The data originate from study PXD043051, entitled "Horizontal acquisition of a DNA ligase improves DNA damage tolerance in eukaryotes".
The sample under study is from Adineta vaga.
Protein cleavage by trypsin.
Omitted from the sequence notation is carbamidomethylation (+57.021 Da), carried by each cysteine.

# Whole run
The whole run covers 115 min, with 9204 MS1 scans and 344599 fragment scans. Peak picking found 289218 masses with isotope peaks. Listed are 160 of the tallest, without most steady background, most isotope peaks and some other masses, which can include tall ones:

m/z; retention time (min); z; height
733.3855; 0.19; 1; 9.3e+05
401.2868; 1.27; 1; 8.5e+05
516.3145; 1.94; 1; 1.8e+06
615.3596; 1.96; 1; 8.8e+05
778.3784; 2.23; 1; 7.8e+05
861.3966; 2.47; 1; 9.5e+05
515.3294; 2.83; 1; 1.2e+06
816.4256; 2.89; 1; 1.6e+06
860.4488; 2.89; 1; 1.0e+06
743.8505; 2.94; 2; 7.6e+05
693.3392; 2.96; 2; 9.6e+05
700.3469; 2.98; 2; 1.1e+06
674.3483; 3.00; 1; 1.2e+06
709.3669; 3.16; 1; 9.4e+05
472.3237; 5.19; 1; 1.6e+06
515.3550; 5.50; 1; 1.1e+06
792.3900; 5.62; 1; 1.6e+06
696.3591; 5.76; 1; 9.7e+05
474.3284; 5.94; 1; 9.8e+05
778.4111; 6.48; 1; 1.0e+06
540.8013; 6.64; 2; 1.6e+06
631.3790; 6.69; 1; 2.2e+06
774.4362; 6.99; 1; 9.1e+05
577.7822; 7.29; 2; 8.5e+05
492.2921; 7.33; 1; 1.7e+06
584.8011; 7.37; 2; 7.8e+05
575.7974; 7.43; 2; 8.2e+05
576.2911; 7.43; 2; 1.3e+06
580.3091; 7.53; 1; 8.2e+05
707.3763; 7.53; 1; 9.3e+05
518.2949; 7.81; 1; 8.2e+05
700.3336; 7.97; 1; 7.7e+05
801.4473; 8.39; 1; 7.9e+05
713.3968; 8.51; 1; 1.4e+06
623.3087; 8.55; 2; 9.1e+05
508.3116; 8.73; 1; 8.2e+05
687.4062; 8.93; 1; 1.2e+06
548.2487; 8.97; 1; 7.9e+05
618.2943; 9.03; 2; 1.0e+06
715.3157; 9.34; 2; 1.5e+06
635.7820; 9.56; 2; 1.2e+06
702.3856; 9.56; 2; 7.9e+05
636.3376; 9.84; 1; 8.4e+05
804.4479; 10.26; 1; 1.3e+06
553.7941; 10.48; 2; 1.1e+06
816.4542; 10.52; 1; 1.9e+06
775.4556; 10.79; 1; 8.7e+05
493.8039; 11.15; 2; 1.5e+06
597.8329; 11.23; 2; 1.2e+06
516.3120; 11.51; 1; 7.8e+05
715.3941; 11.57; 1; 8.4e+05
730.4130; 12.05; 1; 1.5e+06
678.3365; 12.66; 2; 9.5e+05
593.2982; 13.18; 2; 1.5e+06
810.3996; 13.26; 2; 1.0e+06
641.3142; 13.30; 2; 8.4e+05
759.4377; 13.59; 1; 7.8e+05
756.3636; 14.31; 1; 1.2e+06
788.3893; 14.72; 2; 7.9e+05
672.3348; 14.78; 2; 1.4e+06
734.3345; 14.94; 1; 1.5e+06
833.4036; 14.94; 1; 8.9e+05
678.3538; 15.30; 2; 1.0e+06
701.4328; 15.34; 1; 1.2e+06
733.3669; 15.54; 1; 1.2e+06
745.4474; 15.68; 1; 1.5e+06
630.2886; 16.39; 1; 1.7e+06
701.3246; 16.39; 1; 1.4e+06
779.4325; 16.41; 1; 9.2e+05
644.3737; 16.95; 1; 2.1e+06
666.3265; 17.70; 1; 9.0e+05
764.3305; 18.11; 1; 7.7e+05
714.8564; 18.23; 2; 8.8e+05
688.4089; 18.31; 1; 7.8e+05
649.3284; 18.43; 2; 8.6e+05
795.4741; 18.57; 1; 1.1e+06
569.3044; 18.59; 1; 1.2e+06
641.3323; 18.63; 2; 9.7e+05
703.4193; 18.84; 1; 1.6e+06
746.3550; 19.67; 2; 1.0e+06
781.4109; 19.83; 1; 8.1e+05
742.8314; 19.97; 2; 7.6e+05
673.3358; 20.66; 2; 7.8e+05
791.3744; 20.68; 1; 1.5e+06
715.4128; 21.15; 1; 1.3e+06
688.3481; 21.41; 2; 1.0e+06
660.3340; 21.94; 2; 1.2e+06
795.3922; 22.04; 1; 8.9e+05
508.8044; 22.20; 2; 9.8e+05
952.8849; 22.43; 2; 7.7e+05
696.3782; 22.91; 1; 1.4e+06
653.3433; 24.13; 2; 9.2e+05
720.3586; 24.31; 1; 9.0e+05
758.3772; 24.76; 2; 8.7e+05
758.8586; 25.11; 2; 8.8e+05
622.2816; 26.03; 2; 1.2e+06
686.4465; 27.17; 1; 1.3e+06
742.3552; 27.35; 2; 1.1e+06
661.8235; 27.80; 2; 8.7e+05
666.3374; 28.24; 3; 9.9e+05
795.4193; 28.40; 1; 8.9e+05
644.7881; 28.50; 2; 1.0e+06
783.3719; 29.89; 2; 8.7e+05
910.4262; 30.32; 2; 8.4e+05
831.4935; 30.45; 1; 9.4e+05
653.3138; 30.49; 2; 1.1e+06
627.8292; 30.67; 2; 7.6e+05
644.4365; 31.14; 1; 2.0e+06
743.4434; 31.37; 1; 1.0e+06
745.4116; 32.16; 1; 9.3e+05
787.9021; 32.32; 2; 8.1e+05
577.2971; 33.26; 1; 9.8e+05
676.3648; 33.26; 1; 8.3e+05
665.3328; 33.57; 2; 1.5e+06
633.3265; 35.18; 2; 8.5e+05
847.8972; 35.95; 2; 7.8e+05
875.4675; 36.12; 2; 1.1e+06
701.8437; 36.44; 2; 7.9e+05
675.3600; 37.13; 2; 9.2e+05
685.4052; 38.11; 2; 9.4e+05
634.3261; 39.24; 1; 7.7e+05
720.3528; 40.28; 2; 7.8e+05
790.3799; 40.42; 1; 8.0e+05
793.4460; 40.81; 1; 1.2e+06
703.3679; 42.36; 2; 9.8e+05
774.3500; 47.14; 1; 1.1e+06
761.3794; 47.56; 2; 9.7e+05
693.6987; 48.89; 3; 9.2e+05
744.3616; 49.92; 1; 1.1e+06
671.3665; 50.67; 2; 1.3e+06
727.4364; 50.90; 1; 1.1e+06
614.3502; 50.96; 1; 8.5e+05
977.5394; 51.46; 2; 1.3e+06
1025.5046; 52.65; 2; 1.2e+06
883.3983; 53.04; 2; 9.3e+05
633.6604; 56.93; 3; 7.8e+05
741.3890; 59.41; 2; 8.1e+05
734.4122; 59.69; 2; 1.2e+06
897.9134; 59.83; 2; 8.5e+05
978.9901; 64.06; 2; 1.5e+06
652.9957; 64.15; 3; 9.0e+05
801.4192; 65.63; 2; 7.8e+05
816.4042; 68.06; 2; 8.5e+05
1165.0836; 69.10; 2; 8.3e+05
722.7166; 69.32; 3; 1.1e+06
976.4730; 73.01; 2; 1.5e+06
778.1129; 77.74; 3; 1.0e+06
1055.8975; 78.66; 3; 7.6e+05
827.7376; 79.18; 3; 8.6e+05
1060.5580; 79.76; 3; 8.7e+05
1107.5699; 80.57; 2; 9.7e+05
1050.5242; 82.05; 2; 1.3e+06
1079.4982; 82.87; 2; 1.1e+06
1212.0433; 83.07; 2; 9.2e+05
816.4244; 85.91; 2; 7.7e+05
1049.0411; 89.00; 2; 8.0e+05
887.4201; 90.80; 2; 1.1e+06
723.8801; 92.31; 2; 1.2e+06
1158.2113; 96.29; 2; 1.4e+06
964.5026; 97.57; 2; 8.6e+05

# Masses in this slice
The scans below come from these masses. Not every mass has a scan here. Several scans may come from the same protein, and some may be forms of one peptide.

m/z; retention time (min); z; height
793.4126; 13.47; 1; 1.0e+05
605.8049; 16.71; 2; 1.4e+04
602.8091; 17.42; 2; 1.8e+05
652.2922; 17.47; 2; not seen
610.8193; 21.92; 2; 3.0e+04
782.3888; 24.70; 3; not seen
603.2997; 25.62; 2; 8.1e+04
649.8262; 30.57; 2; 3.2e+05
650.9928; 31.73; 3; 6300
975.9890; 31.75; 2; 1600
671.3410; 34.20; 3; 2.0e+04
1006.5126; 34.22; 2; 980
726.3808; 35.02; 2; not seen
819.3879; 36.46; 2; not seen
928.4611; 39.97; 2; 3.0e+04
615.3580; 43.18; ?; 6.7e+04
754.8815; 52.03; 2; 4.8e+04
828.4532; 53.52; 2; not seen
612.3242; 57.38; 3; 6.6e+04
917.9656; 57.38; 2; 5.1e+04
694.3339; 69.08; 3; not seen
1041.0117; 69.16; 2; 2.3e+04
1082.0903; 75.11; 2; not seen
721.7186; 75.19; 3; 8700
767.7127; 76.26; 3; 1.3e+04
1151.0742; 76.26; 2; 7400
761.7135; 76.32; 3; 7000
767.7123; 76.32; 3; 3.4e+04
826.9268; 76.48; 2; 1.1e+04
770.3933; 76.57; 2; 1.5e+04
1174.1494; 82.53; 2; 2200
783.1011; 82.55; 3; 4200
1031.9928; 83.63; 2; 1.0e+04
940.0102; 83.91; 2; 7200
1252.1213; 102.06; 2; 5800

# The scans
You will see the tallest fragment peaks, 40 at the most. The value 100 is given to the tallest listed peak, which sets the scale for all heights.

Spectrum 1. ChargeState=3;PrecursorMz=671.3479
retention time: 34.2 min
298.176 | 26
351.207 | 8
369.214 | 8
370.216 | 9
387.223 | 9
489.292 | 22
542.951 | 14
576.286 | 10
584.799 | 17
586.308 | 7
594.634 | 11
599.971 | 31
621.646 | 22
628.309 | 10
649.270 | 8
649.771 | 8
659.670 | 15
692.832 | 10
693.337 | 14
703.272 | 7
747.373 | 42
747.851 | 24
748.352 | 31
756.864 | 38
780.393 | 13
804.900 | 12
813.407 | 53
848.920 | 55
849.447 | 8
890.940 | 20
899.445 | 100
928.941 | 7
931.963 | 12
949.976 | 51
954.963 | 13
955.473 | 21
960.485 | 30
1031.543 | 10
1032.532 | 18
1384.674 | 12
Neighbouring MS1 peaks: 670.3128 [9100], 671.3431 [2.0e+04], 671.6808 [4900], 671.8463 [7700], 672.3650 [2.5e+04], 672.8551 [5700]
Match: LTTALQESHANVEEWKR (99%)
Protein: WH1 domain-containing protein (EDS130_LOCUS8639, A0A813Y5B1, Adineta ricciae)
Ions assigned: 489.292 y3; 747.373 y5; 960.485 y7; 1031.543 y8; 584.799 y9++; 628.309 y10++; 1384.674 y11; 692.832 y11++; 756.864 y12++; 813.407 y13++; 848.920 y14++; 899.445 y15++; 949.976 y16++; 387.223 b4; 576.286 y9-NH3++; 747.851 y12-H2O++; 748.352 y12-NH3++; 804.900 y13-NH3++; 890.940 y15-NH3++; 298.176 b3-H2O; 369.214 b4-H2O; 693.337 y11++ isotope

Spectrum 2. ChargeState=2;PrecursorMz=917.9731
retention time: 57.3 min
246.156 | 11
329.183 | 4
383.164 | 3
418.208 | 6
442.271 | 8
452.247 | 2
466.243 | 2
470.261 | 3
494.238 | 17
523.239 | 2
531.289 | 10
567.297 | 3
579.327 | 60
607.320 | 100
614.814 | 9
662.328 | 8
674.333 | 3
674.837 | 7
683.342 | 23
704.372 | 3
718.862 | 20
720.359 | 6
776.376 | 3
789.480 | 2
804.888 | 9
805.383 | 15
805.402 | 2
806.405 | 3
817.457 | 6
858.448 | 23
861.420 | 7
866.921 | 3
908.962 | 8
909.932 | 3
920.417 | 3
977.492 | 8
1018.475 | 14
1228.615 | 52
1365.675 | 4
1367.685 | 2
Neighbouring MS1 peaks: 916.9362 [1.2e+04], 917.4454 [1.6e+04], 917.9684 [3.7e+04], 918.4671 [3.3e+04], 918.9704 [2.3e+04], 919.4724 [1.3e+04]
Match: ILGDAHPICPVMLGDAR (99%)
Protein: 2-amino-3-ketobutyrate coenzyme A ligase, mitochondrial (EDS130_LOCUS6403, A0A813UVK0, Adineta ricciae)
Ions assigned: 246.156 y2; 418.208 y4; 531.289 y5; 662.328 y6; 858.448 y8; 1018.475 y9; 1228.615 y11; 614.814 y11++; 1365.675 y12; 683.342 y12++; 718.862 y13++; 776.376 y14++; 804.888 y15++; 861.420 y16++; 470.261 b5; 607.320 b6; 704.372 b7; 817.457 b8; 977.492 b9; 674.333 y12-H2O++; 674.837 y12-NH3++; 452.247 b5-H2O; 579.327 a6; 908.962 prec-H2O++; 567.297 internal-PICPV; 805.383 y15++ isotope

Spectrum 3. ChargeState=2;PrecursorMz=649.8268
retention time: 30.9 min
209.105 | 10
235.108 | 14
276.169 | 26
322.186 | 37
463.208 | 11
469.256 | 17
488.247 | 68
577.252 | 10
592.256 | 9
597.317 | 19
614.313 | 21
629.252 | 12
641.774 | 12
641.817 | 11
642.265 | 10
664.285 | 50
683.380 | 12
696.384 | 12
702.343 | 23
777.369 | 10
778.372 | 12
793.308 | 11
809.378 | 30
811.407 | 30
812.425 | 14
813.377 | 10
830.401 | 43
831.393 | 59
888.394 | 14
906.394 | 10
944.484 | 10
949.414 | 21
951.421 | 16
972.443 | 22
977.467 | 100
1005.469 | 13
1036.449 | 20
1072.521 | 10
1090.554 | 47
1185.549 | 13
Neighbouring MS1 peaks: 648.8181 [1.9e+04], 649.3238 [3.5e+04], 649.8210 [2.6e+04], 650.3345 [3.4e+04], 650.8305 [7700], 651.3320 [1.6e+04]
Match: AHIFQVDPDTR (99%)
Protein: WH1 domain-containing protein (EDS130_LOCUS8639, A0A813Y5B1, Adineta ricciae)
Ions assigned: 276.169 y2; 488.247 y4; 702.343 y6; 830.401 y7; 977.467 y8; 1090.554 y9; 614.313 y10++; 209.105 b2; 322.186 b3; 469.256 b4; 597.317 b5; 696.384 b6; 811.407 b7; 813.377 y7-NH3; 1005.469 b9-H2O

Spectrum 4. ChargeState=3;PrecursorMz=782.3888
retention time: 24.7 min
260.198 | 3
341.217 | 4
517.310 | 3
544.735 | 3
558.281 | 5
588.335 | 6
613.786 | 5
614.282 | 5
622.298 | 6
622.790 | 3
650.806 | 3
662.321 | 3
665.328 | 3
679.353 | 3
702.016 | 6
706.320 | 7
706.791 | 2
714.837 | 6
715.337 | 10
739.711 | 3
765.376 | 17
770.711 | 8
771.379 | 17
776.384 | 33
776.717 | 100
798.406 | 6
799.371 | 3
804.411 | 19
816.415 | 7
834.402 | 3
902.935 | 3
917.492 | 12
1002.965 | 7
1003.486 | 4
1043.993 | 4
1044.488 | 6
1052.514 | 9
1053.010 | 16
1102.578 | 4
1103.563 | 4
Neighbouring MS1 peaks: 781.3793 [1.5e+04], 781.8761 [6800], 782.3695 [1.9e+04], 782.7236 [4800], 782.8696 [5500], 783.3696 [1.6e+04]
Match: unassigned

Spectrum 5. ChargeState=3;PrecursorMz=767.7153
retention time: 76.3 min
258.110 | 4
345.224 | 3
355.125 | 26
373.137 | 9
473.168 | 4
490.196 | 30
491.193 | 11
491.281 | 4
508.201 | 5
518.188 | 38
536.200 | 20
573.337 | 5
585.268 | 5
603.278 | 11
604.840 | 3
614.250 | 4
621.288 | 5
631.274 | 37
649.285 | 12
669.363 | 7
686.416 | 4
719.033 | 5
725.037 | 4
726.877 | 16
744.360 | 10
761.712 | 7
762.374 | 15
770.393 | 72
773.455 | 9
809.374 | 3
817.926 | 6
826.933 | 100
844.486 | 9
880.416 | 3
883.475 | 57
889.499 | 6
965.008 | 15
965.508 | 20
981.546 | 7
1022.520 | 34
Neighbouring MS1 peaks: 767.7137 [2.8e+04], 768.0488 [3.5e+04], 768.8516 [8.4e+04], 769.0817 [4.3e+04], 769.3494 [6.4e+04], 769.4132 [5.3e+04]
Match: EQDYIISDELNHASIIDGIR (99%)
Protein: 2-amino-3-ketobutyrate coenzyme A ligase, mitochondrial (EDS130_LOCUS6403, A0A813UVK0, Adineta ricciae)
Ions assigned: 345.224 y3; 573.337 y5; 686.416 y6; 773.455 y7; 844.486 y8; 981.546 y9; 491.281 y9++; 604.840 y11++; 669.363 y12++; 726.877 y13++; 770.393 y14++; 826.933 y15++; 883.475 y16++; 965.008 y17++; 1022.520 y18++; 258.110 b2; 373.137 b3; 536.200 b4; 649.285 b5; 762.374 b6; 817.926 y15-H2O++; 355.125 b3-H2O; 518.188 b4-H2O; 631.274 b5-H2O; 744.360 b6-H2O; 508.201 a4; 621.288 a5; 761.712 prec-H2O+++; 965.508 y17++ isotope

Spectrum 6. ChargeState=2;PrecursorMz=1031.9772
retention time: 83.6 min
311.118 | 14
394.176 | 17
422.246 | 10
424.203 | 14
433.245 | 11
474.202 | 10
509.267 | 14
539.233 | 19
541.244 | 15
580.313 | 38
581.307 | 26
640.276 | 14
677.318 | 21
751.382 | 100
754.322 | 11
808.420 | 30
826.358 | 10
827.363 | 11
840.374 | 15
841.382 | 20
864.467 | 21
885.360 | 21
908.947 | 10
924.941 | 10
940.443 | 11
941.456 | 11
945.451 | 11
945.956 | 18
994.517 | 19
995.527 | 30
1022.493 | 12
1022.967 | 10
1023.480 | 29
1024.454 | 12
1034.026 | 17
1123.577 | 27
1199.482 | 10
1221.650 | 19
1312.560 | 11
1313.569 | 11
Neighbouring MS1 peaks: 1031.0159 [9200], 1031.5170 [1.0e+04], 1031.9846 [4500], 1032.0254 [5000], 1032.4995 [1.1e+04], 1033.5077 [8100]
Match: [+42.0106]-MHLDTNMGEQLPLFSCK (99%)
Protein: WH1 domain-containing protein (EDS130_LOCUS8639, A0A813Y5B1, Adineta ricciae)
Ions assigned: 394.176 y3; 541.244 y4; 751.382 y6; 864.467 y7; 945.451 y16++; 311.118 b2; 424.203 b3; 539.233 b4; 640.276 b5; 754.322 b6; 885.360 b7; 1199.482 b10; 1312.560 b11; 1022.967 prec-H2O++; 945.956 y16++ isotope; 1313.569 b11 isotope

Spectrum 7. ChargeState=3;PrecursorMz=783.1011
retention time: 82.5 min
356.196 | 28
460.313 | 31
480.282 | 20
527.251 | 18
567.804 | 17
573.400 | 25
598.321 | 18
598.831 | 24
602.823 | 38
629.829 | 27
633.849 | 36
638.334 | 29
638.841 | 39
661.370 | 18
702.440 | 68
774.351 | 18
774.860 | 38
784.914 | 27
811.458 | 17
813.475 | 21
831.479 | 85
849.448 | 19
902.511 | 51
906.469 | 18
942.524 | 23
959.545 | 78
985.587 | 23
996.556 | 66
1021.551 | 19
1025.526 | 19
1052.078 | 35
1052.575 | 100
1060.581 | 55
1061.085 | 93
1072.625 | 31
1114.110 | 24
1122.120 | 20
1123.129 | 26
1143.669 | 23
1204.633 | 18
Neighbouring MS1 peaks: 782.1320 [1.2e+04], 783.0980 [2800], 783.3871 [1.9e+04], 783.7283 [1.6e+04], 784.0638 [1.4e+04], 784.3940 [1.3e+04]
Match: NLQSTPHIEIAALQEELTLVK (99%)
Protein: Rab-GAP TBC domain-containing protein (XAT740_LOCUS42127, A0A815W919, Adineta ricciae)
Ions assigned: 460.313 y4; 573.400 y5; 702.440 y6; 831.479 y7; 959.545 y8; 480.282 y8++; 1072.625 y9; 1143.669 y10; 902.511 y16++; 996.556 y18++; 1060.581 y19++; 356.196 b3; 1204.633 b11; 602.823 b11++; 638.334 b12++; 813.475 y7-H2O; 942.524 y8-NH3; 1052.078 y19-NH3++; 527.251 b5-NH3; 629.829 b12-NH3++; 661.370 internal-PHIEIA; 638.841 b12++ isotope; 1061.085 y19++ isotope

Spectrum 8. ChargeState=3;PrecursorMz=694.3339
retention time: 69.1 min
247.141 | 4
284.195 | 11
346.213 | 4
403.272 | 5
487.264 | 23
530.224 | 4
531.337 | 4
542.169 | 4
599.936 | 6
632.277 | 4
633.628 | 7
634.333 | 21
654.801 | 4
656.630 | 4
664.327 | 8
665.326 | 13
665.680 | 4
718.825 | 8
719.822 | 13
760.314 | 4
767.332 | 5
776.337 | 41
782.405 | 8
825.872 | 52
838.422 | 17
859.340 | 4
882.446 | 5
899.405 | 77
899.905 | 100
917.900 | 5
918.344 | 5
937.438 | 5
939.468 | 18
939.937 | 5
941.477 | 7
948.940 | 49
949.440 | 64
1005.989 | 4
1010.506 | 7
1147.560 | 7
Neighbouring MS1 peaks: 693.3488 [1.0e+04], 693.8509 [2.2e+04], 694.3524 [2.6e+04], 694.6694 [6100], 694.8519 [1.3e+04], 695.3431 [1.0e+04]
Match: ALVFVDECHATGFFGPTGR (99%)
Protein: 2-amino-3-ketobutyrate coenzyme A ligase, mitochondrial (EDS130_LOCUS6403, A0A813UVK0, Adineta ricciae)
Ions assigned: 487.264 y5; 634.333 y6; 838.422 y8; 939.468 y9; 1010.506 y10; 1147.560 y11; 718.825 y13++; 776.337 y14++; 825.872 y15++; 899.405 y16++; 599.936 y16+++; 948.940 y17++; 284.195 b3; 767.332 y14-H2O++; 939.937 y17-H2O++; 346.213 internal-VFV; 542.169 internal-DECH; 899.905 y16++ isotope; 949.440 y17++ isotope

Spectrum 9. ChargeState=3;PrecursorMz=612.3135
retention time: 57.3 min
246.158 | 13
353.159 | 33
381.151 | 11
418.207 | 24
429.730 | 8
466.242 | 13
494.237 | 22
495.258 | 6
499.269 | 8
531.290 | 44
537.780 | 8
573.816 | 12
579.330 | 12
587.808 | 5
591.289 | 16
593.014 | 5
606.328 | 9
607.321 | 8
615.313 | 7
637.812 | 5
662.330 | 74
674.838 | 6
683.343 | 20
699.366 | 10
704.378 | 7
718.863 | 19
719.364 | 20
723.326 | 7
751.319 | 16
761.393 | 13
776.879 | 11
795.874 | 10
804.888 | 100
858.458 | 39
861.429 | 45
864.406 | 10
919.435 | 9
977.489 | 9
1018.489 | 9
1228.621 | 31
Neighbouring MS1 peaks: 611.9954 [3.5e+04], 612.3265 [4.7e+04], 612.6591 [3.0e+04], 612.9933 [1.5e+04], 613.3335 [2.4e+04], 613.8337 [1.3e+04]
The same neutral mass as scan 2, at another charge and at about the same time. The peaks in common include that scan's y6, y8, y9, y11, y12++, y13++, y15++ and y16++.
Match: ILGDAHPICPVMLGDAR (99%)
Protein: 2-amino-3-ketobutyrate coenzyme A ligase, mitochondrial (EDS130_LOCUS6403, A0A813UVK0, Adineta ricciae)
Ions assigned: 246.158 y2; 418.207 y4; 531.290 y5; 662.330 y6; 761.393 y7; 858.458 y8; 429.730 y8++; 1018.489 y9; 1228.621 y11; 683.343 y12++; 718.863 y13++; 804.888 y15++; 861.429 y16++; 607.321 b6; 704.378 b7; 977.489 b9; 537.780 b10++; 579.330 a6; 381.151 internal-GDAH; 719.364 y13++ isotope

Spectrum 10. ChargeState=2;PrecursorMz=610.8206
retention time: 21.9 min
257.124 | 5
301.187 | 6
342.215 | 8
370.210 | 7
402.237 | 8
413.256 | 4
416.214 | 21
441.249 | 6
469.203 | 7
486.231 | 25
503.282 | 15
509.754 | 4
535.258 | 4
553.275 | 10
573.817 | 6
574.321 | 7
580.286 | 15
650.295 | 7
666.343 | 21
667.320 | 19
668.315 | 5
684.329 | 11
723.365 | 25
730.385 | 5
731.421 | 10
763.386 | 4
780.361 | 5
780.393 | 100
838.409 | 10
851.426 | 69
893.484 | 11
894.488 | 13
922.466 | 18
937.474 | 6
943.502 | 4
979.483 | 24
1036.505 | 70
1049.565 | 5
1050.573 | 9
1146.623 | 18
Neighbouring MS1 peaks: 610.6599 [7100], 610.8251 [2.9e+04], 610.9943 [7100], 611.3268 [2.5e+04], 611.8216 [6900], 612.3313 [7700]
Match: ALGGAAGGYTTGPK (99%)
Protein: 2-amino-3-ketobutyrate coenzyme A ligase, mitochondrial (EDS130_LOCUS6403, A0A813UVK0, Adineta ricciae)
Ions assigned: 301.187 y3; 402.237 y4; 503.282 y5; 666.343 y6; 723.365 y7; 780.393 y8; 851.426 y9; 922.466 y10; 979.483 y11; 1036.505 y12; 370.210 b5; 441.249 b6; 509.754 y12-H2O++; 342.215 a5; 257.124 internal-GGAA

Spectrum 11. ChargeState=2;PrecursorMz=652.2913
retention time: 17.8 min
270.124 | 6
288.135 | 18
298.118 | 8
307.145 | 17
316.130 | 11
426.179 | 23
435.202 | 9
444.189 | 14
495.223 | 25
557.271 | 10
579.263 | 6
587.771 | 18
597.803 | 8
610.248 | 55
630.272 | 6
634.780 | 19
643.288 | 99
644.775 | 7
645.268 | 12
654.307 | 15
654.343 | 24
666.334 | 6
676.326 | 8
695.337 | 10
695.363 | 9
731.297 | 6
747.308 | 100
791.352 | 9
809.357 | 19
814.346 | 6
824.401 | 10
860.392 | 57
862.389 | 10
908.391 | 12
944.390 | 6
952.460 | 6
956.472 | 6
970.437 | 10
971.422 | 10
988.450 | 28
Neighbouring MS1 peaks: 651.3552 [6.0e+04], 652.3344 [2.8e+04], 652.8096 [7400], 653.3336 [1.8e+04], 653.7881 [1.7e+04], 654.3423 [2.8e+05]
Match: EWQLHDSTCK (99%)
Protein: Rab-GAP TBC domain-containing protein (XAT740_LOCUS42127, A0A815W919, Adineta ricciae)
Ions assigned: 307.145 y2; 495.223 y4; 610.248 y5; 747.308 y6; 860.392 y7; 988.450 y8; 587.771 y9++; 316.130 b2; 444.189 b3; 557.271 b4; 809.357 b6; 970.437 y8-H2O; 971.422 y8-NH3; 298.118 b2-H2O; 426.179 b3-H2O; 676.326 b5-H2O; 791.352 b6-H2O; 288.135 a2; 643.288 prec-H2O++

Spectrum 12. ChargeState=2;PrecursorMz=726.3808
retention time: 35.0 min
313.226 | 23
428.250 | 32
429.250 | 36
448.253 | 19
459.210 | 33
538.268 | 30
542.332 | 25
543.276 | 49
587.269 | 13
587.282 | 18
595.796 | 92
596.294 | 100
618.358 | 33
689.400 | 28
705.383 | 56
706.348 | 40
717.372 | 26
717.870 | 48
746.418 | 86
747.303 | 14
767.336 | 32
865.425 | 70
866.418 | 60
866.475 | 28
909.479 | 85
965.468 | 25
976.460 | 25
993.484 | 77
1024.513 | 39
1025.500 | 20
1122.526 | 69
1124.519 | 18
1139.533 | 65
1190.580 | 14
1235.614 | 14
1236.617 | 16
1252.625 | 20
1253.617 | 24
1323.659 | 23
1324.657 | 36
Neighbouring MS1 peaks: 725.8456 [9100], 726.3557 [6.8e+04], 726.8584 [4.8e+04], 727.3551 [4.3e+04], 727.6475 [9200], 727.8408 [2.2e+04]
Match: N[+0.9840]ALDKYGAGLSSVR (70%); N[+0.9840]ALKDYGAGLSSVR (10%)
The peaks leave doubt about the order of one residue pair.
Protein: a variant or close relative of 2-amino-3-ketobutyrate coenzyme A ligase, mitochondrial (EDS130_LOCUS6403, A0A813UVK0, Adineta ricciae), if the peptide is right
Ions assigned, taking the likeliest candidate: 448.253 y4; 618.358 y6; 689.400 y7; 746.418 y8; 909.479 y9; 543.276 b5; 706.348 b6; 717.372 prec-H2O++; 717.870 prec-NH3++; 428.250 internal-ALDK

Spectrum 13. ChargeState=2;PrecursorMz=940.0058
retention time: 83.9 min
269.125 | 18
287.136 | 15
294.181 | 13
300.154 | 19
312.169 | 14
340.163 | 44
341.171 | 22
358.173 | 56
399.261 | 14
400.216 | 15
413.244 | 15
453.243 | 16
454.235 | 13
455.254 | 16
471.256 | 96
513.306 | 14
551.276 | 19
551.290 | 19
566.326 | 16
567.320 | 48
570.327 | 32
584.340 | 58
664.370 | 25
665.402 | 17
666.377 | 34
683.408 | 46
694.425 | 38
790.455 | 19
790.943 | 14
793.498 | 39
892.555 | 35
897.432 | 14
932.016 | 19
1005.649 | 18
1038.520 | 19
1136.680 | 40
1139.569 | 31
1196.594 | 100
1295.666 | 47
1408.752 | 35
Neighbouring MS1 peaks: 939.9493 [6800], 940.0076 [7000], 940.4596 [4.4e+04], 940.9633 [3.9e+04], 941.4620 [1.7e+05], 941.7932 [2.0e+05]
Match: ANTAILVGTSTWLEQFK (90%); ANTALLVGTSTWLEQFK (10%)
The sequence fits with Ile and with Leu.
Protein: Calx-beta domain-containing protein (IZO911_LOCUS32372, A0A818LC12, Adineta steineri)
Ions assigned, taking the likeliest candidate: 294.181 y2; 551.276 y4; 664.370 y5; 1038.520 y8; 1139.569 y9; 1196.594 y10; 1295.666 y11; 1408.752 y12; 287.136 b3; 358.173 b4; 471.256 b5; 584.340 b6; 683.408 b7; 269.125 b3-H2O; 340.163 b4-H2O; 453.243 b5-H2O; 454.235 b5-NH3; 566.326 b6-H2O; 567.320 b6-NH3; 665.402 b7-H2O; 666.377 b7-NH3; 399.261 internal-TAIL; 400.216 internal-NTAI

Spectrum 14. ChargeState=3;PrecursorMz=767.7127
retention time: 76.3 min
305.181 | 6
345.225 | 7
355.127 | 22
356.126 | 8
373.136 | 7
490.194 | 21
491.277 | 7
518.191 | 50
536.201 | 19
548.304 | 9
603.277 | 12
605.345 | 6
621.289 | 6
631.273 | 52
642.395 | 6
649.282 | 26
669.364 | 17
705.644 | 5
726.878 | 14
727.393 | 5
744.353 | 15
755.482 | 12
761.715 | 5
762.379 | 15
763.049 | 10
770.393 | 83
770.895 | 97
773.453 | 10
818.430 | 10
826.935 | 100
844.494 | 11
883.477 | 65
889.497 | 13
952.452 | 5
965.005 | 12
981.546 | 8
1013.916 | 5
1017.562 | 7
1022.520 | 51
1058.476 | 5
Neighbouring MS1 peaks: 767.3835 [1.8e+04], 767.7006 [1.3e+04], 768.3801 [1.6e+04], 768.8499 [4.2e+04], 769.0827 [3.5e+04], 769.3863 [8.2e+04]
The same precursor as scan 5 and at about the same time. The peaks in common include scan 5's y9++, y12++, y13++, y14++, y15++, y16++, y17++ and y18++.
Match: EQDYIISDELNHASIIDGIR (99%)
Protein: 2-amino-3-ketobutyrate coenzyme A ligase, mitochondrial (EDS130_LOCUS6403, A0A813UVK0, Adineta ricciae)
Ions assigned: 345.225 y3; 773.453 y7; 844.494 y8; 981.546 y9; 491.277 y9++; 548.304 y10++; 669.364 y12++; 726.878 y13++; 770.393 y14++; 826.935 y15++; 883.477 y16++; 965.005 y17++; 1022.520 y18++; 373.136 b3; 536.201 b4; 649.282 b5; 818.430 y15-NH3++; 355.127 b3-H2O; 518.191 b4-H2O; 631.273 b5-H2O; 744.353 b6-H2O; 621.289 a5; 761.715 prec-H2O+++; 770.895 y14++ isotope

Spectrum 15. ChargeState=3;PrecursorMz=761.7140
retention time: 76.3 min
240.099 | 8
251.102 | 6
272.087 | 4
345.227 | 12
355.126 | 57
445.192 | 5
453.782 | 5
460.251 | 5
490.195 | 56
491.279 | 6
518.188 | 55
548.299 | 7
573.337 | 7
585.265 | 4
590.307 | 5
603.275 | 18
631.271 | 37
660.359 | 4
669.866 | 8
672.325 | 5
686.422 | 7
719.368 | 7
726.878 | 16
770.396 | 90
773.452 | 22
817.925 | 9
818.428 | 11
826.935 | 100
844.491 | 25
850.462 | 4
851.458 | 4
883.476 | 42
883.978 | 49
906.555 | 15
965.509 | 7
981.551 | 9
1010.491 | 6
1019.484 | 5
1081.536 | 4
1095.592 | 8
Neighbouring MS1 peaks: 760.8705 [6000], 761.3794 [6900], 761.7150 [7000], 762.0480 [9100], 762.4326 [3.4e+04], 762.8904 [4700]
Against scan 14, the neutral mass is about 18.00 Da lighter. The peaks in common include scan 14's y8, y9, y9++, y10++, y13++, y14++, y15++ and y16++. Shifted by that mass: scan 14's b5 to 631.271.
Match: [-18.0106]-EQDYIISDELNHASIIDGIR (75%)
Protein: 2-amino-3-ketobutyrate coenzyme A ligase, mitochondrial (EDS130_LOCUS6403, A0A813UVK0, Adineta ricciae), if the peptide is right
Ions assigned: 345.227 y3; 460.251 y4; 573.337 y5; 686.422 y6; 773.452 y7; 844.491 y8; 981.551 y9; 491.279 y9++; 1095.592 y10; 548.299 y10++; 726.878 y13++; 770.396 y14++; 826.935 y15++; 883.476 y16++; 240.099 b2; 355.126 b3; 518.188 b4; 631.271 b5; 660.359 y12-H2O++; 817.925 y15-H2O++; 818.428 y15-NH3++; 490.195 a4; 603.275 a5; 445.192 internal-ISDE; 883.978 y16++ isotope

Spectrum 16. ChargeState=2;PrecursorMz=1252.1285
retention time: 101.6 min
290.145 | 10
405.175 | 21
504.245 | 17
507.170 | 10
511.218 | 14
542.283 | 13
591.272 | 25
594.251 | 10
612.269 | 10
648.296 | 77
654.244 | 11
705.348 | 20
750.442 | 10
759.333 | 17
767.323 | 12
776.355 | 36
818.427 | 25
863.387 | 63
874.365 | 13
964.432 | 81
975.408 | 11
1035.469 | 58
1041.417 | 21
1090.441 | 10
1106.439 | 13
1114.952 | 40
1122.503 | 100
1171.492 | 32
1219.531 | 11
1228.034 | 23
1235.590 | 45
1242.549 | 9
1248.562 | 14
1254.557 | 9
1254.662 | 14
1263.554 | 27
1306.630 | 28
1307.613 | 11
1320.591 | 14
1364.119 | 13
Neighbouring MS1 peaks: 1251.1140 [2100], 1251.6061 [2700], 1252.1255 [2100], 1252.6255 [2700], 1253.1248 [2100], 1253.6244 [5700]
Match: EDAILYISCFDANAGIFETLLK (40%); EDAILYISCFDANAGLFETLLK (20%)
The sequence fits with Ile and with Leu.
Protein: 2-amino-3-ketobutyrate coenzyme A ligase, mitochondrial (EDS130_LOCUS6403, A0A813UVK0, Adineta ricciae), if the peptide is right
Ions assigned, taking the likeliest candidate: 750.442 y6; 542.283 b5; 705.348 b6; 818.427 b7

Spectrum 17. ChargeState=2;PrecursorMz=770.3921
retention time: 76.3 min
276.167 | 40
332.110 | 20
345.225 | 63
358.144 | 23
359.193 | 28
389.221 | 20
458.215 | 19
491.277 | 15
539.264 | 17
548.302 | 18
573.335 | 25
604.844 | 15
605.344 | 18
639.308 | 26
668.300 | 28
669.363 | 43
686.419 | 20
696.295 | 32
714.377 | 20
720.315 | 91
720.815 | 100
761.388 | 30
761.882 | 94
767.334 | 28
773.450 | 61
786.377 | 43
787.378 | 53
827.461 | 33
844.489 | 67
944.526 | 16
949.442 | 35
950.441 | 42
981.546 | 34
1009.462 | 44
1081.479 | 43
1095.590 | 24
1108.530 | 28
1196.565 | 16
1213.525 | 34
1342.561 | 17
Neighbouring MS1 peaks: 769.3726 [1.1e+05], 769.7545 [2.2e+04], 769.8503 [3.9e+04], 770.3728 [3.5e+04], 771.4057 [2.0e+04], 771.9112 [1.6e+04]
Compared with scan 14, this peptide measures about 761.35 Da lighter. The peaks in common include that scan's y3, y7, y8, y9, y9++, y10++ and y12++.
Match: SDELNHASIIDGIR (99%)
Protein: 2-amino-3-ketobutyrate coenzyme A ligase, mitochondrial (EDS130_LOCUS6403, A0A813UVK0, Adineta ricciae)
Ions assigned: 345.225 y3; 573.335 y5; 686.419 y6; 773.450 y7; 844.489 y8; 981.546 y9; 491.277 y9++; 1095.590 y10; 548.302 y10++; 604.844 y11++; 669.363 y12++; 332.110 b3; 696.295 b6; 767.334 b7; 827.461 y8-NH3; 949.442 b9-H2O; 668.300 a6; 761.388 prec-H2O++; 761.882 prec-NH3++; 605.344 y11++ isotope; 950.441 b9-H2O isotope

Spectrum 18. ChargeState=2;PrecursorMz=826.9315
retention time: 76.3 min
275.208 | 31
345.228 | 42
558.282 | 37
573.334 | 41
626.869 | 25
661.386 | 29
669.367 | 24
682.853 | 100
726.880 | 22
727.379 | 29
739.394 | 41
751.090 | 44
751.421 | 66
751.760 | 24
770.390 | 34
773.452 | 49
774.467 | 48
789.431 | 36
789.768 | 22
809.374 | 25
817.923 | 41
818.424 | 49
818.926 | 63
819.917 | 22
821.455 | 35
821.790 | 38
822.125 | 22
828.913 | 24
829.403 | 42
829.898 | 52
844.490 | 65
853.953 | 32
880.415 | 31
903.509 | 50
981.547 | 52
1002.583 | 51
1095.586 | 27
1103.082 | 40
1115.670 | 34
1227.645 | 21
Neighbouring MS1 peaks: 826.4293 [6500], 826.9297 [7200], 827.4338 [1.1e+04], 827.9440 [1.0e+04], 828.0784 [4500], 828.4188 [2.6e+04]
Compared with scan 17, the neutral mass is about 113.08 Da heavier. Shared peaks include scan 17's y3, y5, y7, y8, y9, y10 and y12++. Shifted by that mass: scan 17's b6 to 809.374 (b7 here), b7 to 880.415 (b8 here).
Match: ISDELNHASIIDGIR (99%)
Protein: 2-amino-3-ketobutyrate coenzyme A ligase, mitochondrial (EDS130_LOCUS6403, A0A813UVK0, Adineta ricciae)
Ions assigned: 345.228 y3; 573.334 y5; 773.452 y7; 844.490 y8; 981.547 y9; 1095.586 y10; 669.367 y12++; 726.880 y13++; 770.390 y14++; 558.282 b5; 809.374 b7; 880.415 b8; 817.923 prec-H2O++; 818.424 prec-NH3++; 727.379 y13++ isotope; 818.926 prec-NH3++ isotope

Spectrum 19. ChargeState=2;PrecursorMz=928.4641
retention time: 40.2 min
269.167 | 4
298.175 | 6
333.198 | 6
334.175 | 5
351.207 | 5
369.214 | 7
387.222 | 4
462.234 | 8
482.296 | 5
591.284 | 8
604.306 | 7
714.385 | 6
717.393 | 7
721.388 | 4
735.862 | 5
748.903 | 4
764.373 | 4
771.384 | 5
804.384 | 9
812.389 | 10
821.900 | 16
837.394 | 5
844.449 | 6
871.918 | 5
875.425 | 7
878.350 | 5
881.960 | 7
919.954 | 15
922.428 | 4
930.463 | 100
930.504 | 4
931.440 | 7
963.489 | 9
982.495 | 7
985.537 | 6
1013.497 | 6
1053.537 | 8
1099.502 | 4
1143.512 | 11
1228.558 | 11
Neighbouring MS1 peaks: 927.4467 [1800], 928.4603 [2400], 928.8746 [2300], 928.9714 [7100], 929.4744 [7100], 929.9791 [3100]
Compared with scan 1, this peptide measures about 156.11 Da lighter. Recurring here: scan 1's b4. Moved by the same mass, divided by the ion's charge: scan 1's y7 to 804.384 (y6 here), y8 to 875.425 (y7 here), y11 to 1228.558 (y10 here), y16++ to 871.918 (y15++ here).
Match: LTTALQESHANVEEWK (99%)
Protein: WH1 domain-containing protein (EDS130_LOCUS8639, A0A813Y5B1, Adineta ricciae)
Ions assigned: 333.198 y2; 462.234 y3; 591.284 y4; 804.384 y6; 875.425 y7; 1099.502 y9; 1228.558 y10; 871.918 y15++; 387.222 b4; 844.449 b8; 812.389 y14-H2O++; 298.175 b3-H2O; 369.214 b4-H2O; 482.296 b5-H2O; 963.489 b9-H2O; 919.954 prec-NH3++

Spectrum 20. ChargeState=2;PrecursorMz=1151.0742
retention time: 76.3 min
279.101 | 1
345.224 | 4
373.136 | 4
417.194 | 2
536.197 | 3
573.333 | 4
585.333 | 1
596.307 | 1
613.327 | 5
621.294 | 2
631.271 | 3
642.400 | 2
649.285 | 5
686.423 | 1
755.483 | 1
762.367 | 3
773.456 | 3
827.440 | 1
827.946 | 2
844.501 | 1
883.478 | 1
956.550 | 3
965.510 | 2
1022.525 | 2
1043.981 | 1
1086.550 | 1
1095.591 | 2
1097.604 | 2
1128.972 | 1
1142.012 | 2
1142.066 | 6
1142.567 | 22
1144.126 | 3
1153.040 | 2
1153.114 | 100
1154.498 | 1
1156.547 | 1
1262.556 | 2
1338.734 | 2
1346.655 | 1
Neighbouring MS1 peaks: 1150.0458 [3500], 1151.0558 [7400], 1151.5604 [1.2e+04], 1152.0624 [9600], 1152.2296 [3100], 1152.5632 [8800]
The same neutral mass as scan 5, in a different charge state and at about the same time. The peaks in common include that scan's b6, y3, y5, y6, y7, y8, y16++ and y18++.
Match: EQDYIISDELNHASIIDGIR (99%)
Protein: 2-amino-3-ketobutyrate coenzyme A ligase, mitochondrial (EDS130_LOCUS6403, A0A813UVK0, Adineta ricciae)
Ions assigned: 345.224 y3; 573.333 y5; 686.423 y6; 773.456 y7; 844.501 y8; 1095.591 y10; 883.478 y16++; 1022.525 y18++; 1086.550 y19++; 373.136 b3; 536.197 b4; 649.285 b5; 762.367 b6; 631.271 b5-H2O; 1142.066 prec-H2O++; 1142.567 prec-NH3++

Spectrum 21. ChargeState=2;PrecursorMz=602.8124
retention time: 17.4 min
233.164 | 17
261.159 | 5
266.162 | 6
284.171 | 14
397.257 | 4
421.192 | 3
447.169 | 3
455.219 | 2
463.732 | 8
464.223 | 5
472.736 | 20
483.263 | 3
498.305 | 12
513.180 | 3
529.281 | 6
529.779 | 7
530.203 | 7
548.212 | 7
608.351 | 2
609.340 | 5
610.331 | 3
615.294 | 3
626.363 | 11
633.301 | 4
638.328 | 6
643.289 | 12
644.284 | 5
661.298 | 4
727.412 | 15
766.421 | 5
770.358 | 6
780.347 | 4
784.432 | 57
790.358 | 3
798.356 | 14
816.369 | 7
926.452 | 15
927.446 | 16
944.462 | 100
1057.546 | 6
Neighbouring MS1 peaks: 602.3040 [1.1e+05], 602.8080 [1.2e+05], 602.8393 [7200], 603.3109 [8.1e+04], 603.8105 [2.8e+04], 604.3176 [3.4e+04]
Match: FICGTQTIHK (99%)
Protein: 2-amino-3-ketobutyrate coenzyme A ligase, mitochondrial (EDS130_LOCUS6403, A0A813UVK0, Adineta ricciae)
Ions assigned: 284.171 y2; 397.257 y3; 498.305 y4; 626.363 y5; 727.412 y6; 784.432 y7; 944.462 y8; 472.736 y8++; 1057.546 y9; 529.281 y9++; 261.159 b2; 421.192 b3; 266.162 y2-H2O; 608.351 y5-H2O; 609.340 y5-NH3; 766.421 y7-H2O; 926.452 y8-H2O; 927.446 y8-NH3; 463.732 y8-H2O++; 464.223 y8-NH3++; 790.358 b7-H2O; 233.164 a2; 447.169 internal-CGTQ; 529.779 y9++ isotope

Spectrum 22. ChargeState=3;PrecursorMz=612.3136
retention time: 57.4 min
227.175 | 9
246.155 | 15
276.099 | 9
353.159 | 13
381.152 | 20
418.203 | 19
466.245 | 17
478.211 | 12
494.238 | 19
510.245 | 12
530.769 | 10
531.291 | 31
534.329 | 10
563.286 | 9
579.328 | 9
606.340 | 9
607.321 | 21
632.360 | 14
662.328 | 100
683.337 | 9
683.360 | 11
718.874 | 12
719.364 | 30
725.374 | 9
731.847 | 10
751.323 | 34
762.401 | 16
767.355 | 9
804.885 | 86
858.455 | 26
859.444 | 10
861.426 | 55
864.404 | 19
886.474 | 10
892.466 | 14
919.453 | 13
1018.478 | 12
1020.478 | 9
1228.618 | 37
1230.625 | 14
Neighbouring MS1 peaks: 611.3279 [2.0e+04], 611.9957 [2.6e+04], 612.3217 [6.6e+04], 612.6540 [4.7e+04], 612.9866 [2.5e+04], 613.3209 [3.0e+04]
Same precursor as scan 9 and at about the same time. Shared peaks include that scan's y6, y8, y9, y11, y12++, y13++, y15++ and y16++.
Match: ILGDAHPICPVMLGDAR (99%)
Protein: 2-amino-3-ketobutyrate coenzyme A ligase, mitochondrial (EDS130_LOCUS6403, A0A813UVK0, Adineta ricciae)
Ions assigned: 246.155 y2; 418.203 y4; 531.291 y5; 662.328 y6; 858.455 y8; 1018.478 y9; 1228.618 y11; 683.337 y12++; 718.874 y13++; 804.885 y15++; 861.426 y16++; 227.175 b2; 607.321 b6; 767.355 y14-H2O++; 579.328 a6; 381.152 internal-GDAH

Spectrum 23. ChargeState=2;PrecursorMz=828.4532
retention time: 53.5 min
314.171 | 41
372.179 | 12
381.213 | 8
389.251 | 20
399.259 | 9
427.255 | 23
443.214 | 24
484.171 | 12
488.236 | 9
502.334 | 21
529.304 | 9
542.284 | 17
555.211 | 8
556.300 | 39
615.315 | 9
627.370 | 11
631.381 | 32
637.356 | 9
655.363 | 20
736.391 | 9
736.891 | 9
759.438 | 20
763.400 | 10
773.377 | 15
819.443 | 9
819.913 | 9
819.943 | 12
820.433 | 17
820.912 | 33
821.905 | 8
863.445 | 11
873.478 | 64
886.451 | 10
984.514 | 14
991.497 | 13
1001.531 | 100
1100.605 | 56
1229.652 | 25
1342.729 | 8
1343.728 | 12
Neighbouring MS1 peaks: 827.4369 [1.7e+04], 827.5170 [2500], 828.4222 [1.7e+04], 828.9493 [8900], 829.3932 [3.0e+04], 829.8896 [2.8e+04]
Match: IAELEVQNQELITR (99%)
Protein: Rab-GAP TBC domain-containing protein (XAT740_LOCUS42127, A0A815W919, Adineta ricciae)
Ions assigned: 389.251 y3; 502.334 y4; 631.381 y5; 759.438 y6; 873.478 y7; 1001.531 y8; 1100.605 y9; 1229.652 y10; 1342.729 y11; 736.391 y12++; 314.171 b3; 427.255 b4; 556.300 b5; 655.363 b6; 984.514 y8-NH3; 763.400 y13-NH3++; 637.356 b6-H2O; 399.259 a4; 627.370 a6; 819.443 prec-H2O++; 819.943 prec-NH3++; 372.179 internal-ELE; 443.214 internal-AELE; 736.891 y12++ isotope; 1343.728 y11 isotope

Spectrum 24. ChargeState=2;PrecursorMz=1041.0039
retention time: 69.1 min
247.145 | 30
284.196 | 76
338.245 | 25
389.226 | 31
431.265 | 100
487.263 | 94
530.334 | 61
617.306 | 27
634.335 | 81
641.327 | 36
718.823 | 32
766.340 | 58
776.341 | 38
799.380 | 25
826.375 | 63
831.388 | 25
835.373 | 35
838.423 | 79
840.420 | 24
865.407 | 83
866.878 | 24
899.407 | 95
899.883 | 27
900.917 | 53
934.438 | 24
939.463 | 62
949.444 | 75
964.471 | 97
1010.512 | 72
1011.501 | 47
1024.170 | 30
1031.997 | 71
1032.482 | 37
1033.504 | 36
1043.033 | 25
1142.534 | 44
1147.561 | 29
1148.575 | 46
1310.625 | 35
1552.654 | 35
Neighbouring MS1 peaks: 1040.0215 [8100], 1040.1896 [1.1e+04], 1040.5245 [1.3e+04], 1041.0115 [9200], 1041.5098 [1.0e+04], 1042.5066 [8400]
The same neutral mass as scan 8, in a different charge state and at about the same time. The peaks in common include that scan's y6, y8, y9, y10, y11, y13++, y14++ and y16++.
Match: ALVFVDECHATGFFGPTGR (99%)
Protein: 2-amino-3-ketobutyrate coenzyme A ligase, mitochondrial (EDS130_LOCUS6403, A0A813UVK0, Adineta ricciae)
Ions assigned: 487.263 y5; 634.335 y6; 838.423 y8; 939.463 y9; 1010.512 y10; 1147.561 y11; 718.823 y13++; 776.341 y14++; 899.407 y16++; 284.196 b3; 431.265 b4; 530.334 b5; 934.438 b8; 1142.534 b10; 826.375 b15++; 617.306 y6-NH3; 1031.997 prec-H2O++; 1032.482 prec-NH3++; 247.145 internal-VF

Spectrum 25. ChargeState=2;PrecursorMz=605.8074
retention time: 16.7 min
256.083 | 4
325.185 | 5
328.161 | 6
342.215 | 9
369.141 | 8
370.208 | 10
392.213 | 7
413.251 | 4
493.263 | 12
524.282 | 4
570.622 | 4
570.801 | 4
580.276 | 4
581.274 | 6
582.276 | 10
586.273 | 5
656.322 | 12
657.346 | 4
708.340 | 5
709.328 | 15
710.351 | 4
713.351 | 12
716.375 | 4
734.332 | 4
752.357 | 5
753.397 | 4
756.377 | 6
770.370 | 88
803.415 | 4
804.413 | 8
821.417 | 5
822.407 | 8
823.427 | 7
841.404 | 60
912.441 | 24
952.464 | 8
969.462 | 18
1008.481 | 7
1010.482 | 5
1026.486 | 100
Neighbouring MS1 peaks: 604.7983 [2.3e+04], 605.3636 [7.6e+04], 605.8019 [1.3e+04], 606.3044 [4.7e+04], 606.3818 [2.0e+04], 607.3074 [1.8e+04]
Match: ALGGAAGGYTTGSK (99%)
Protein: a variant or close relative of 2-amino-3-ketobutyrate coenzyme A ligase, mitochondrial (EDS130_LOCUS6403, A0A813UVK0, Adineta ricciae)
Ions assigned: 392.213 y4; 493.263 y5; 656.322 y6; 713.351 y7; 770.370 y8; 841.404 y9; 912.441 y10; 969.462 y11; 1026.486 y12; 370.208 b5; 752.357 y8-H2O; 1008.481 y12-H2O; 342.215 a5

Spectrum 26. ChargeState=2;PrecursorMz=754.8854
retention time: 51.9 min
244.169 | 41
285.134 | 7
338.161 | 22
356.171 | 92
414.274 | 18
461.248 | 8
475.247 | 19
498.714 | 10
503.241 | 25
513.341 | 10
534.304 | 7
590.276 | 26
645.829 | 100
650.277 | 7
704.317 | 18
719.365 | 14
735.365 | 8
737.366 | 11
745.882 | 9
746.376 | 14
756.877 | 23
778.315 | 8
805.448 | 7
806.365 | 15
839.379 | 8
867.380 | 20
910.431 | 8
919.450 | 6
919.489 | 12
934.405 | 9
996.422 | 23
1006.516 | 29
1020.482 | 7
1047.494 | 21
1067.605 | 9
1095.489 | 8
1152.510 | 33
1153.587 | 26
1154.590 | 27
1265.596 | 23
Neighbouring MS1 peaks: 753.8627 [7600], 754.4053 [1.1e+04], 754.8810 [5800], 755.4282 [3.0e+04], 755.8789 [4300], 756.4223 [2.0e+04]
Match: no reliable match

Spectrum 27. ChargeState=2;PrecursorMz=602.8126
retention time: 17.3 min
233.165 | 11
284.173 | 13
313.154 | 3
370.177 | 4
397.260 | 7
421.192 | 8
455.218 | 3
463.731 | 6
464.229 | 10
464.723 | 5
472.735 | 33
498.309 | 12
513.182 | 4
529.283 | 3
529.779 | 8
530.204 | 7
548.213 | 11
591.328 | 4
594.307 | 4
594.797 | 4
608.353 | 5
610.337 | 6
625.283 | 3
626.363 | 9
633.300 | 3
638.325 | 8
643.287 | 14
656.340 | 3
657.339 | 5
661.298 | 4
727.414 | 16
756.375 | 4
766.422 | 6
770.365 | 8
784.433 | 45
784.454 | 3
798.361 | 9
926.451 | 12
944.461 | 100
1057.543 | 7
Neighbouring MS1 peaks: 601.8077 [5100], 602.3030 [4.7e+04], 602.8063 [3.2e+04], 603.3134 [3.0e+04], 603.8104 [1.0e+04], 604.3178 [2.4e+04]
Same precursor as scan 21 and at about the same time. Recurring here: scan 21's y4, y5, y6, y7, y8, y8++, y9 and y9++.
Match: FICGTQTIHK (99%)
Protein: 2-amino-3-ketobutyrate coenzyme A ligase, mitochondrial (EDS130_LOCUS6403, A0A813UVK0, Adineta ricciae)
Ions assigned: 284.173 y2; 397.260 y3; 498.309 y4; 626.363 y5; 727.414 y6; 784.433 y7; 944.461 y8; 472.735 y8++; 1057.543 y9; 529.283 y9++; 421.192 b3; 608.353 y5-H2O; 766.422 y7-H2O; 926.451 y8-H2O; 463.731 y8-H2O++; 464.229 y8-NH3++; 233.165 a2; 594.307 prec-NH3++

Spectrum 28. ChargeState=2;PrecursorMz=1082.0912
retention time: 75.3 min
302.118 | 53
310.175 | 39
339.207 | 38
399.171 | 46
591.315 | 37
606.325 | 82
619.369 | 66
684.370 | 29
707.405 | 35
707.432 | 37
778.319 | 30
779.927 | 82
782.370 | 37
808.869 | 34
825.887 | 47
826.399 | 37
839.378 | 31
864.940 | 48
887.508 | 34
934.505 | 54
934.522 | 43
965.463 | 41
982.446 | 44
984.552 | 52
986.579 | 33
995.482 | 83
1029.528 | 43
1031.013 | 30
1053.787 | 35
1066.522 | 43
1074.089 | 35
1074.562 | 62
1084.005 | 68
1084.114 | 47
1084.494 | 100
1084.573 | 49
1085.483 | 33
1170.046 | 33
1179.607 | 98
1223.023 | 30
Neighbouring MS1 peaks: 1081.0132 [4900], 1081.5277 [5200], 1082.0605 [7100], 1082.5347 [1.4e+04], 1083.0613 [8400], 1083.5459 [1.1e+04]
Match: SRPYLFSNTLPPAIVASAMK (60%)
Protein: 2-amino-3-ketobutyrate coenzyme A ligase, mitochondrial (EDS130_LOCUS6403, A0A813UVK0, Adineta ricciae), if the peptide is right
Ions assigned: 606.325 y6; 887.508 y9; 984.552 y10; 1066.522 b9; 1179.607 b10; 934.505 b18-H2O++

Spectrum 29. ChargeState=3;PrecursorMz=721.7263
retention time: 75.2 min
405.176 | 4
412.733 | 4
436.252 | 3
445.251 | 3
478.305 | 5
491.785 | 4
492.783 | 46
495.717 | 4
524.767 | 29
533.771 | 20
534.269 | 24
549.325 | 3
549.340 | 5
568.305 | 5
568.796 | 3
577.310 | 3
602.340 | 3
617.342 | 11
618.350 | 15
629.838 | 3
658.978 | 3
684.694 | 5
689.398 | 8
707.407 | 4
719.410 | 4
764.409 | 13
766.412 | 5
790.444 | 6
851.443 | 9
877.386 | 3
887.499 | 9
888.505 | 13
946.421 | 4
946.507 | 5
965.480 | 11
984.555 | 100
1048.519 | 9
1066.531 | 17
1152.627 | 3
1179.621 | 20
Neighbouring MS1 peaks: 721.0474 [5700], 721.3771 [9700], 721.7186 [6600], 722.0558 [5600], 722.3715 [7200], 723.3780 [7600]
Match: SRPYLFSNTLPPAIVASAMK (90%)
Protein: 2-amino-3-ketobutyrate coenzyme A ligase, mitochondrial (EDS130_LOCUS6403, A0A813UVK0, Adineta ricciae)
Ions assigned: 719.410 y7; 790.444 y8; 887.499 y9; 984.555 y10; 492.783 y10++; 549.325 y11++; 617.342 b5; 764.409 b6; 851.443 b7; 965.480 b8; 1066.531 b9; 533.771 b9++; 1179.621 b10; 1048.519 b9-H2O; 524.767 b9-H2O++; 629.838 b11-H2O++; 478.305 internal-PPAIV; 549.340 internal-PPAIVA; 534.269 b9++ isotope

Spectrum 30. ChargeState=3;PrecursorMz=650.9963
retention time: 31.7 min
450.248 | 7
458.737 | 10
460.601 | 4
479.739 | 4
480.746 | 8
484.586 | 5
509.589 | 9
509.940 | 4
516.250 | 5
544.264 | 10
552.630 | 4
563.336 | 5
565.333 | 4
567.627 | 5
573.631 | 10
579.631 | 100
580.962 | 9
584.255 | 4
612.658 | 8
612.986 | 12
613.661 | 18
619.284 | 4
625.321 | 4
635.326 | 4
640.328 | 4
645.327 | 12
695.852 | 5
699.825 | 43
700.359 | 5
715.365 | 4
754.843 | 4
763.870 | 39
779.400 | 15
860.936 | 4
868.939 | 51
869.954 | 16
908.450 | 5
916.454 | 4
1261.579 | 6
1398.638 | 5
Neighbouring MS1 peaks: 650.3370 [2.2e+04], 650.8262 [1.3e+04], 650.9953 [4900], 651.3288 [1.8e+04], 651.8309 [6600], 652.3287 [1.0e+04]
Match: DVPIKHETDHESLFQR (99%)
Protein: Rab-GAP TBC domain-containing protein (XAT740_LOCUS42127, A0A815W919, Adineta ricciae)
Ions assigned: 450.248 y3; 563.336 y4; 779.400 y6; 916.454 y7; 458.737 y7++; 516.250 y8++; 1261.579 y10; 1398.638 y11; 699.825 y11++; 763.870 y12++; 868.939 y14++; 579.631 y14+++; 645.327 prec-NH3+++

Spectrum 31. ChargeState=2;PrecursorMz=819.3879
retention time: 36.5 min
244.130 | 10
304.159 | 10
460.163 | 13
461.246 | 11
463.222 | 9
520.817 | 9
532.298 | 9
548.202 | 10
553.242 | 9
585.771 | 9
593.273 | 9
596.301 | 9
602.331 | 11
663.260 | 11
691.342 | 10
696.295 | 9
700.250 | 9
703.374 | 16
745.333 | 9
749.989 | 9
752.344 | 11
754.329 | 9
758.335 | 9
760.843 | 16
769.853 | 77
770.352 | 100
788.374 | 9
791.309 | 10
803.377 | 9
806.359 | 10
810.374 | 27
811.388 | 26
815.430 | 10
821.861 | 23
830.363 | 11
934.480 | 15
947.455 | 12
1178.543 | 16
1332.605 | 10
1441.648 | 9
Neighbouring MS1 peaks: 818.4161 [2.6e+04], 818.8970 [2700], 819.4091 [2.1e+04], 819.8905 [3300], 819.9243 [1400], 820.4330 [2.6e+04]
Match: VPYTTEDETALNER (99%)
Protein: Calx-beta domain-containing protein (IZO911_LOCUS32372, A0A818LC12, Adineta steineri)
Ions assigned: 304.159 y2; 602.331 y5; 703.374 y6; 947.455 y8; 1441.648 y12; 769.853 y13++; 461.246 b4; 691.342 b6; 806.359 b7; 760.843 y13-H2O++; 810.374 prec-H2O++; 463.222 internal-PYTT; 770.352 y13++ isotope

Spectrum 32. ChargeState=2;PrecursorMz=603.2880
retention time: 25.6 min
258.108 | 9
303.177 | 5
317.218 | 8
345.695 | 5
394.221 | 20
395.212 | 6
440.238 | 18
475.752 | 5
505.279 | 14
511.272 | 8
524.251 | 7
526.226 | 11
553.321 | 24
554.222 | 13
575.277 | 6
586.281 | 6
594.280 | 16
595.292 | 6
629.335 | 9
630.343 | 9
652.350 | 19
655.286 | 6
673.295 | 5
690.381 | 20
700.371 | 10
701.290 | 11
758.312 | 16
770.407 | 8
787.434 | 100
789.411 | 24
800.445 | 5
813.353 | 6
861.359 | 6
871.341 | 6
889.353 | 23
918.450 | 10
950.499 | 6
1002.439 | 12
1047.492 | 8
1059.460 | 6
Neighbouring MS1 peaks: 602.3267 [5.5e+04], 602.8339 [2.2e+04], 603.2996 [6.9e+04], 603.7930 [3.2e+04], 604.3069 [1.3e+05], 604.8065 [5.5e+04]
Match: GTEEHFGMLGK (99%)
Protein: a variant or close relative of 2-amino-3-ketobutyrate coenzyme A ligase, mitochondrial (EDS130_LOCUS6403, A0A813UVK0, Adineta ricciae)
Ions assigned: 317.218 y3; 505.279 y5; 652.350 y6; 789.411 y7; 395.212 y7++; 918.450 y8; 1047.492 y9; 524.251 y9++; 554.222 b5; 701.290 b6; 758.312 b7; 889.353 b8; 1002.439 b9; 1059.460 b10; 871.341 b8-H2O; 526.226 a5; 673.295 a6; 861.359 a8; 594.280 prec-H2O++

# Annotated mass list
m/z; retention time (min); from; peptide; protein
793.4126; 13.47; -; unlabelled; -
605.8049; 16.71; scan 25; ALGGAAGGYTTGSK; a variant or close relative of 2-amino-3-ketobutyrate coenzyme A ligase, mitochondrial (A0A813UVK0)
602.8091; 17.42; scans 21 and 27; FICGTQTIHK; 2-amino-3-ketobutyrate coenzyme A ligase, mitochondrial (A0A813UVK0)
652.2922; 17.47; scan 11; EWQLHDSTCK; Rab-GAP TBC domain-containing protein (A0A815W919)
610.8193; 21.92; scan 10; ALGGAAGGYTTGPK; 2-amino-3-ketobutyrate coenzyme A ligase, mitochondrial (A0A813UVK0)
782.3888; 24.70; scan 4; unlabelled; -
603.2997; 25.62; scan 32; GTEEHFGMLGK; a variant or close relative of 2-amino-3-ketobutyrate coenzyme A ligase, mitochondrial (A0A813UVK0)
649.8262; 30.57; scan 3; AHIFQVDPDTR; WH1 domain-containing protein (A0A813Y5B1)
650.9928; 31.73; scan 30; DVPIKHETDHESLFQR; Rab-GAP TBC domain-containing protein (A0A815W919)
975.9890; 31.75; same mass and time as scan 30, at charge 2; DVPIKHETDHESLFQR; Rab-GAP TBC domain-containing protein (A0A815W919)
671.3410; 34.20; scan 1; LTTALQESHANVEEWKR; WH1 domain-containing protein (A0A813Y5B1)
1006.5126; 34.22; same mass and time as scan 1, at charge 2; LTTALQESHANVEEWKR; WH1 domain-containing protein (A0A813Y5B1)
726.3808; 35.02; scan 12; N[+0.9840]ALDKYGAGLSSVR (uncertain); a variant or close relative of 2-amino-3-ketobutyrate coenzyme A ligase, mitochondrial (A0A813UVK0), if the peptide is right
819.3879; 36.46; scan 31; VPYTTEDETALNER; Calx-beta domain-containing protein (A0A818LC12)
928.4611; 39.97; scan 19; LTTALQESHANVEEWK; WH1 domain-containing protein (A0A813Y5B1)
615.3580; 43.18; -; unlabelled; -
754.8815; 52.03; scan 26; unlabelled; -
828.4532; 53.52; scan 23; IAELEVQNQELITR; Rab-GAP TBC domain-containing protein (A0A815W919)
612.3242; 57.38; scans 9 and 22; ILGDAHPICPVMLGDAR; 2-amino-3-ketobutyrate coenzyme A ligase, mitochondrial (A0A813UVK0)
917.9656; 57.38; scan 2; ILGDAHPICPVMLGDAR; 2-amino-3-ketobutyrate coenzyme A ligase, mitochondrial (A0A813UVK0)
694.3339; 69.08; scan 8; ALVFVDECHATGFFGPTGR; 2-amino-3-ketobutyrate coenzyme A ligase, mitochondrial (A0A813UVK0)
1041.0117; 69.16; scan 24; ALVFVDECHATGFFGPTGR; 2-amino-3-ketobutyrate coenzyme A ligase, mitochondrial (A0A813UVK0)
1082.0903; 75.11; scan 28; SRPYLFSNTLPPAIVASAMK (uncertain); 2-amino-3-ketobutyrate coenzyme A ligase, mitochondrial (A0A813UVK0), if the peptide is right
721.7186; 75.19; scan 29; SRPYLFSNTLPPAIVASAMK; 2-amino-3-ketobutyrate coenzyme A ligase, mitochondrial (A0A813UVK0)
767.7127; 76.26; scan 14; EQDYIISDELNHASIIDGIR; 2-amino-3-ketobutyrate coenzyme A ligase, mitochondrial (A0A813UVK0)
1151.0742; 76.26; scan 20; EQDYIISDELNHASIIDGIR; 2-amino-3-ketobutyrate coenzyme A ligase, mitochondrial (A0A813UVK0)
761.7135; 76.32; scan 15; [-18.0106]-EQDYIISDELNHASIIDGIR (uncertain); 2-amino-3-ketobutyrate coenzyme A ligase, mitochondrial (A0A813UVK0), if the peptide is right
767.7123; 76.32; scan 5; EQDYIISDELNHASIIDGIR; 2-amino-3-ketobutyrate coenzyme A ligase, mitochondrial (A0A813UVK0)
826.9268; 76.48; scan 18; ISDELNHASIIDGIR; 2-amino-3-ketobutyrate coenzyme A ligase, mitochondrial (A0A813UVK0)
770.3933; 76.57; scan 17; SDELNHASIIDGIR; 2-amino-3-ketobutyrate coenzyme A ligase, mitochondrial (A0A813UVK0)
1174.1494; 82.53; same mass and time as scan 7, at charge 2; NLQSTPHIEIAALQEELTLVK; Rab-GAP TBC domain-containing protein (A0A815W919)
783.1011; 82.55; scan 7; NLQSTPHIEIAALQEELTLVK; Rab-GAP TBC domain-containing protein (A0A815W919)
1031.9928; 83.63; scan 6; [+42.0106]-MHLDTNMGEQLPLFSCK; WH1 domain-containing protein (A0A813Y5B1)
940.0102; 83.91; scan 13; ANTAILVGTSTWLEQFK; Calx-beta domain-containing protein (A0A818LC12)
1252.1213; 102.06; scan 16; EDAILYISCFDANAGIFETLLK (only a guess); 2-amino-3-ketobutyrate coenzyme A ligase, mitochondrial (A0A813UVK0), if the peptide is right

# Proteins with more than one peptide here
- Scans 1, 3, 6 and 19: 4 peptides of WH1 domain-containing protein (EDS130_LOCUS8639, A0A813Y5B1, Adineta ricciae). These scans cover residues 1-28 and 193-209 of its 360 residues.
- Scans 2, 5, 8, 9, 10, 14, 17, 18, 20, 21, 22, 24, 25, 27, 29 and 32: 10 peptides of 2-amino-3-ketobutyrate coenzyme A ligase, mitochondrial (EDS130_LOCUS6403, A0A813UVK0, Adineta ricciae) or of its close relatives. Scans 12, 15, 16 and 28 may belong here too.
- Scans 7, 11, 23 and 30: 4 peptides of Rab-GAP TBC domain-containing protein (XAT740_LOCUS42127, A0A815W919, Adineta ricciae). These scans cover residues 339-354, 483-503, 526-535 and 659-672 of its 777 residues.
- Scans 13 and 31: 2 peptides of Calx-beta domain-containing protein (IZO911_LOCUS32372, A0A818LC12, Adineta steineri). These scans cover residues 601-614 and 713-729 of its 957 residues.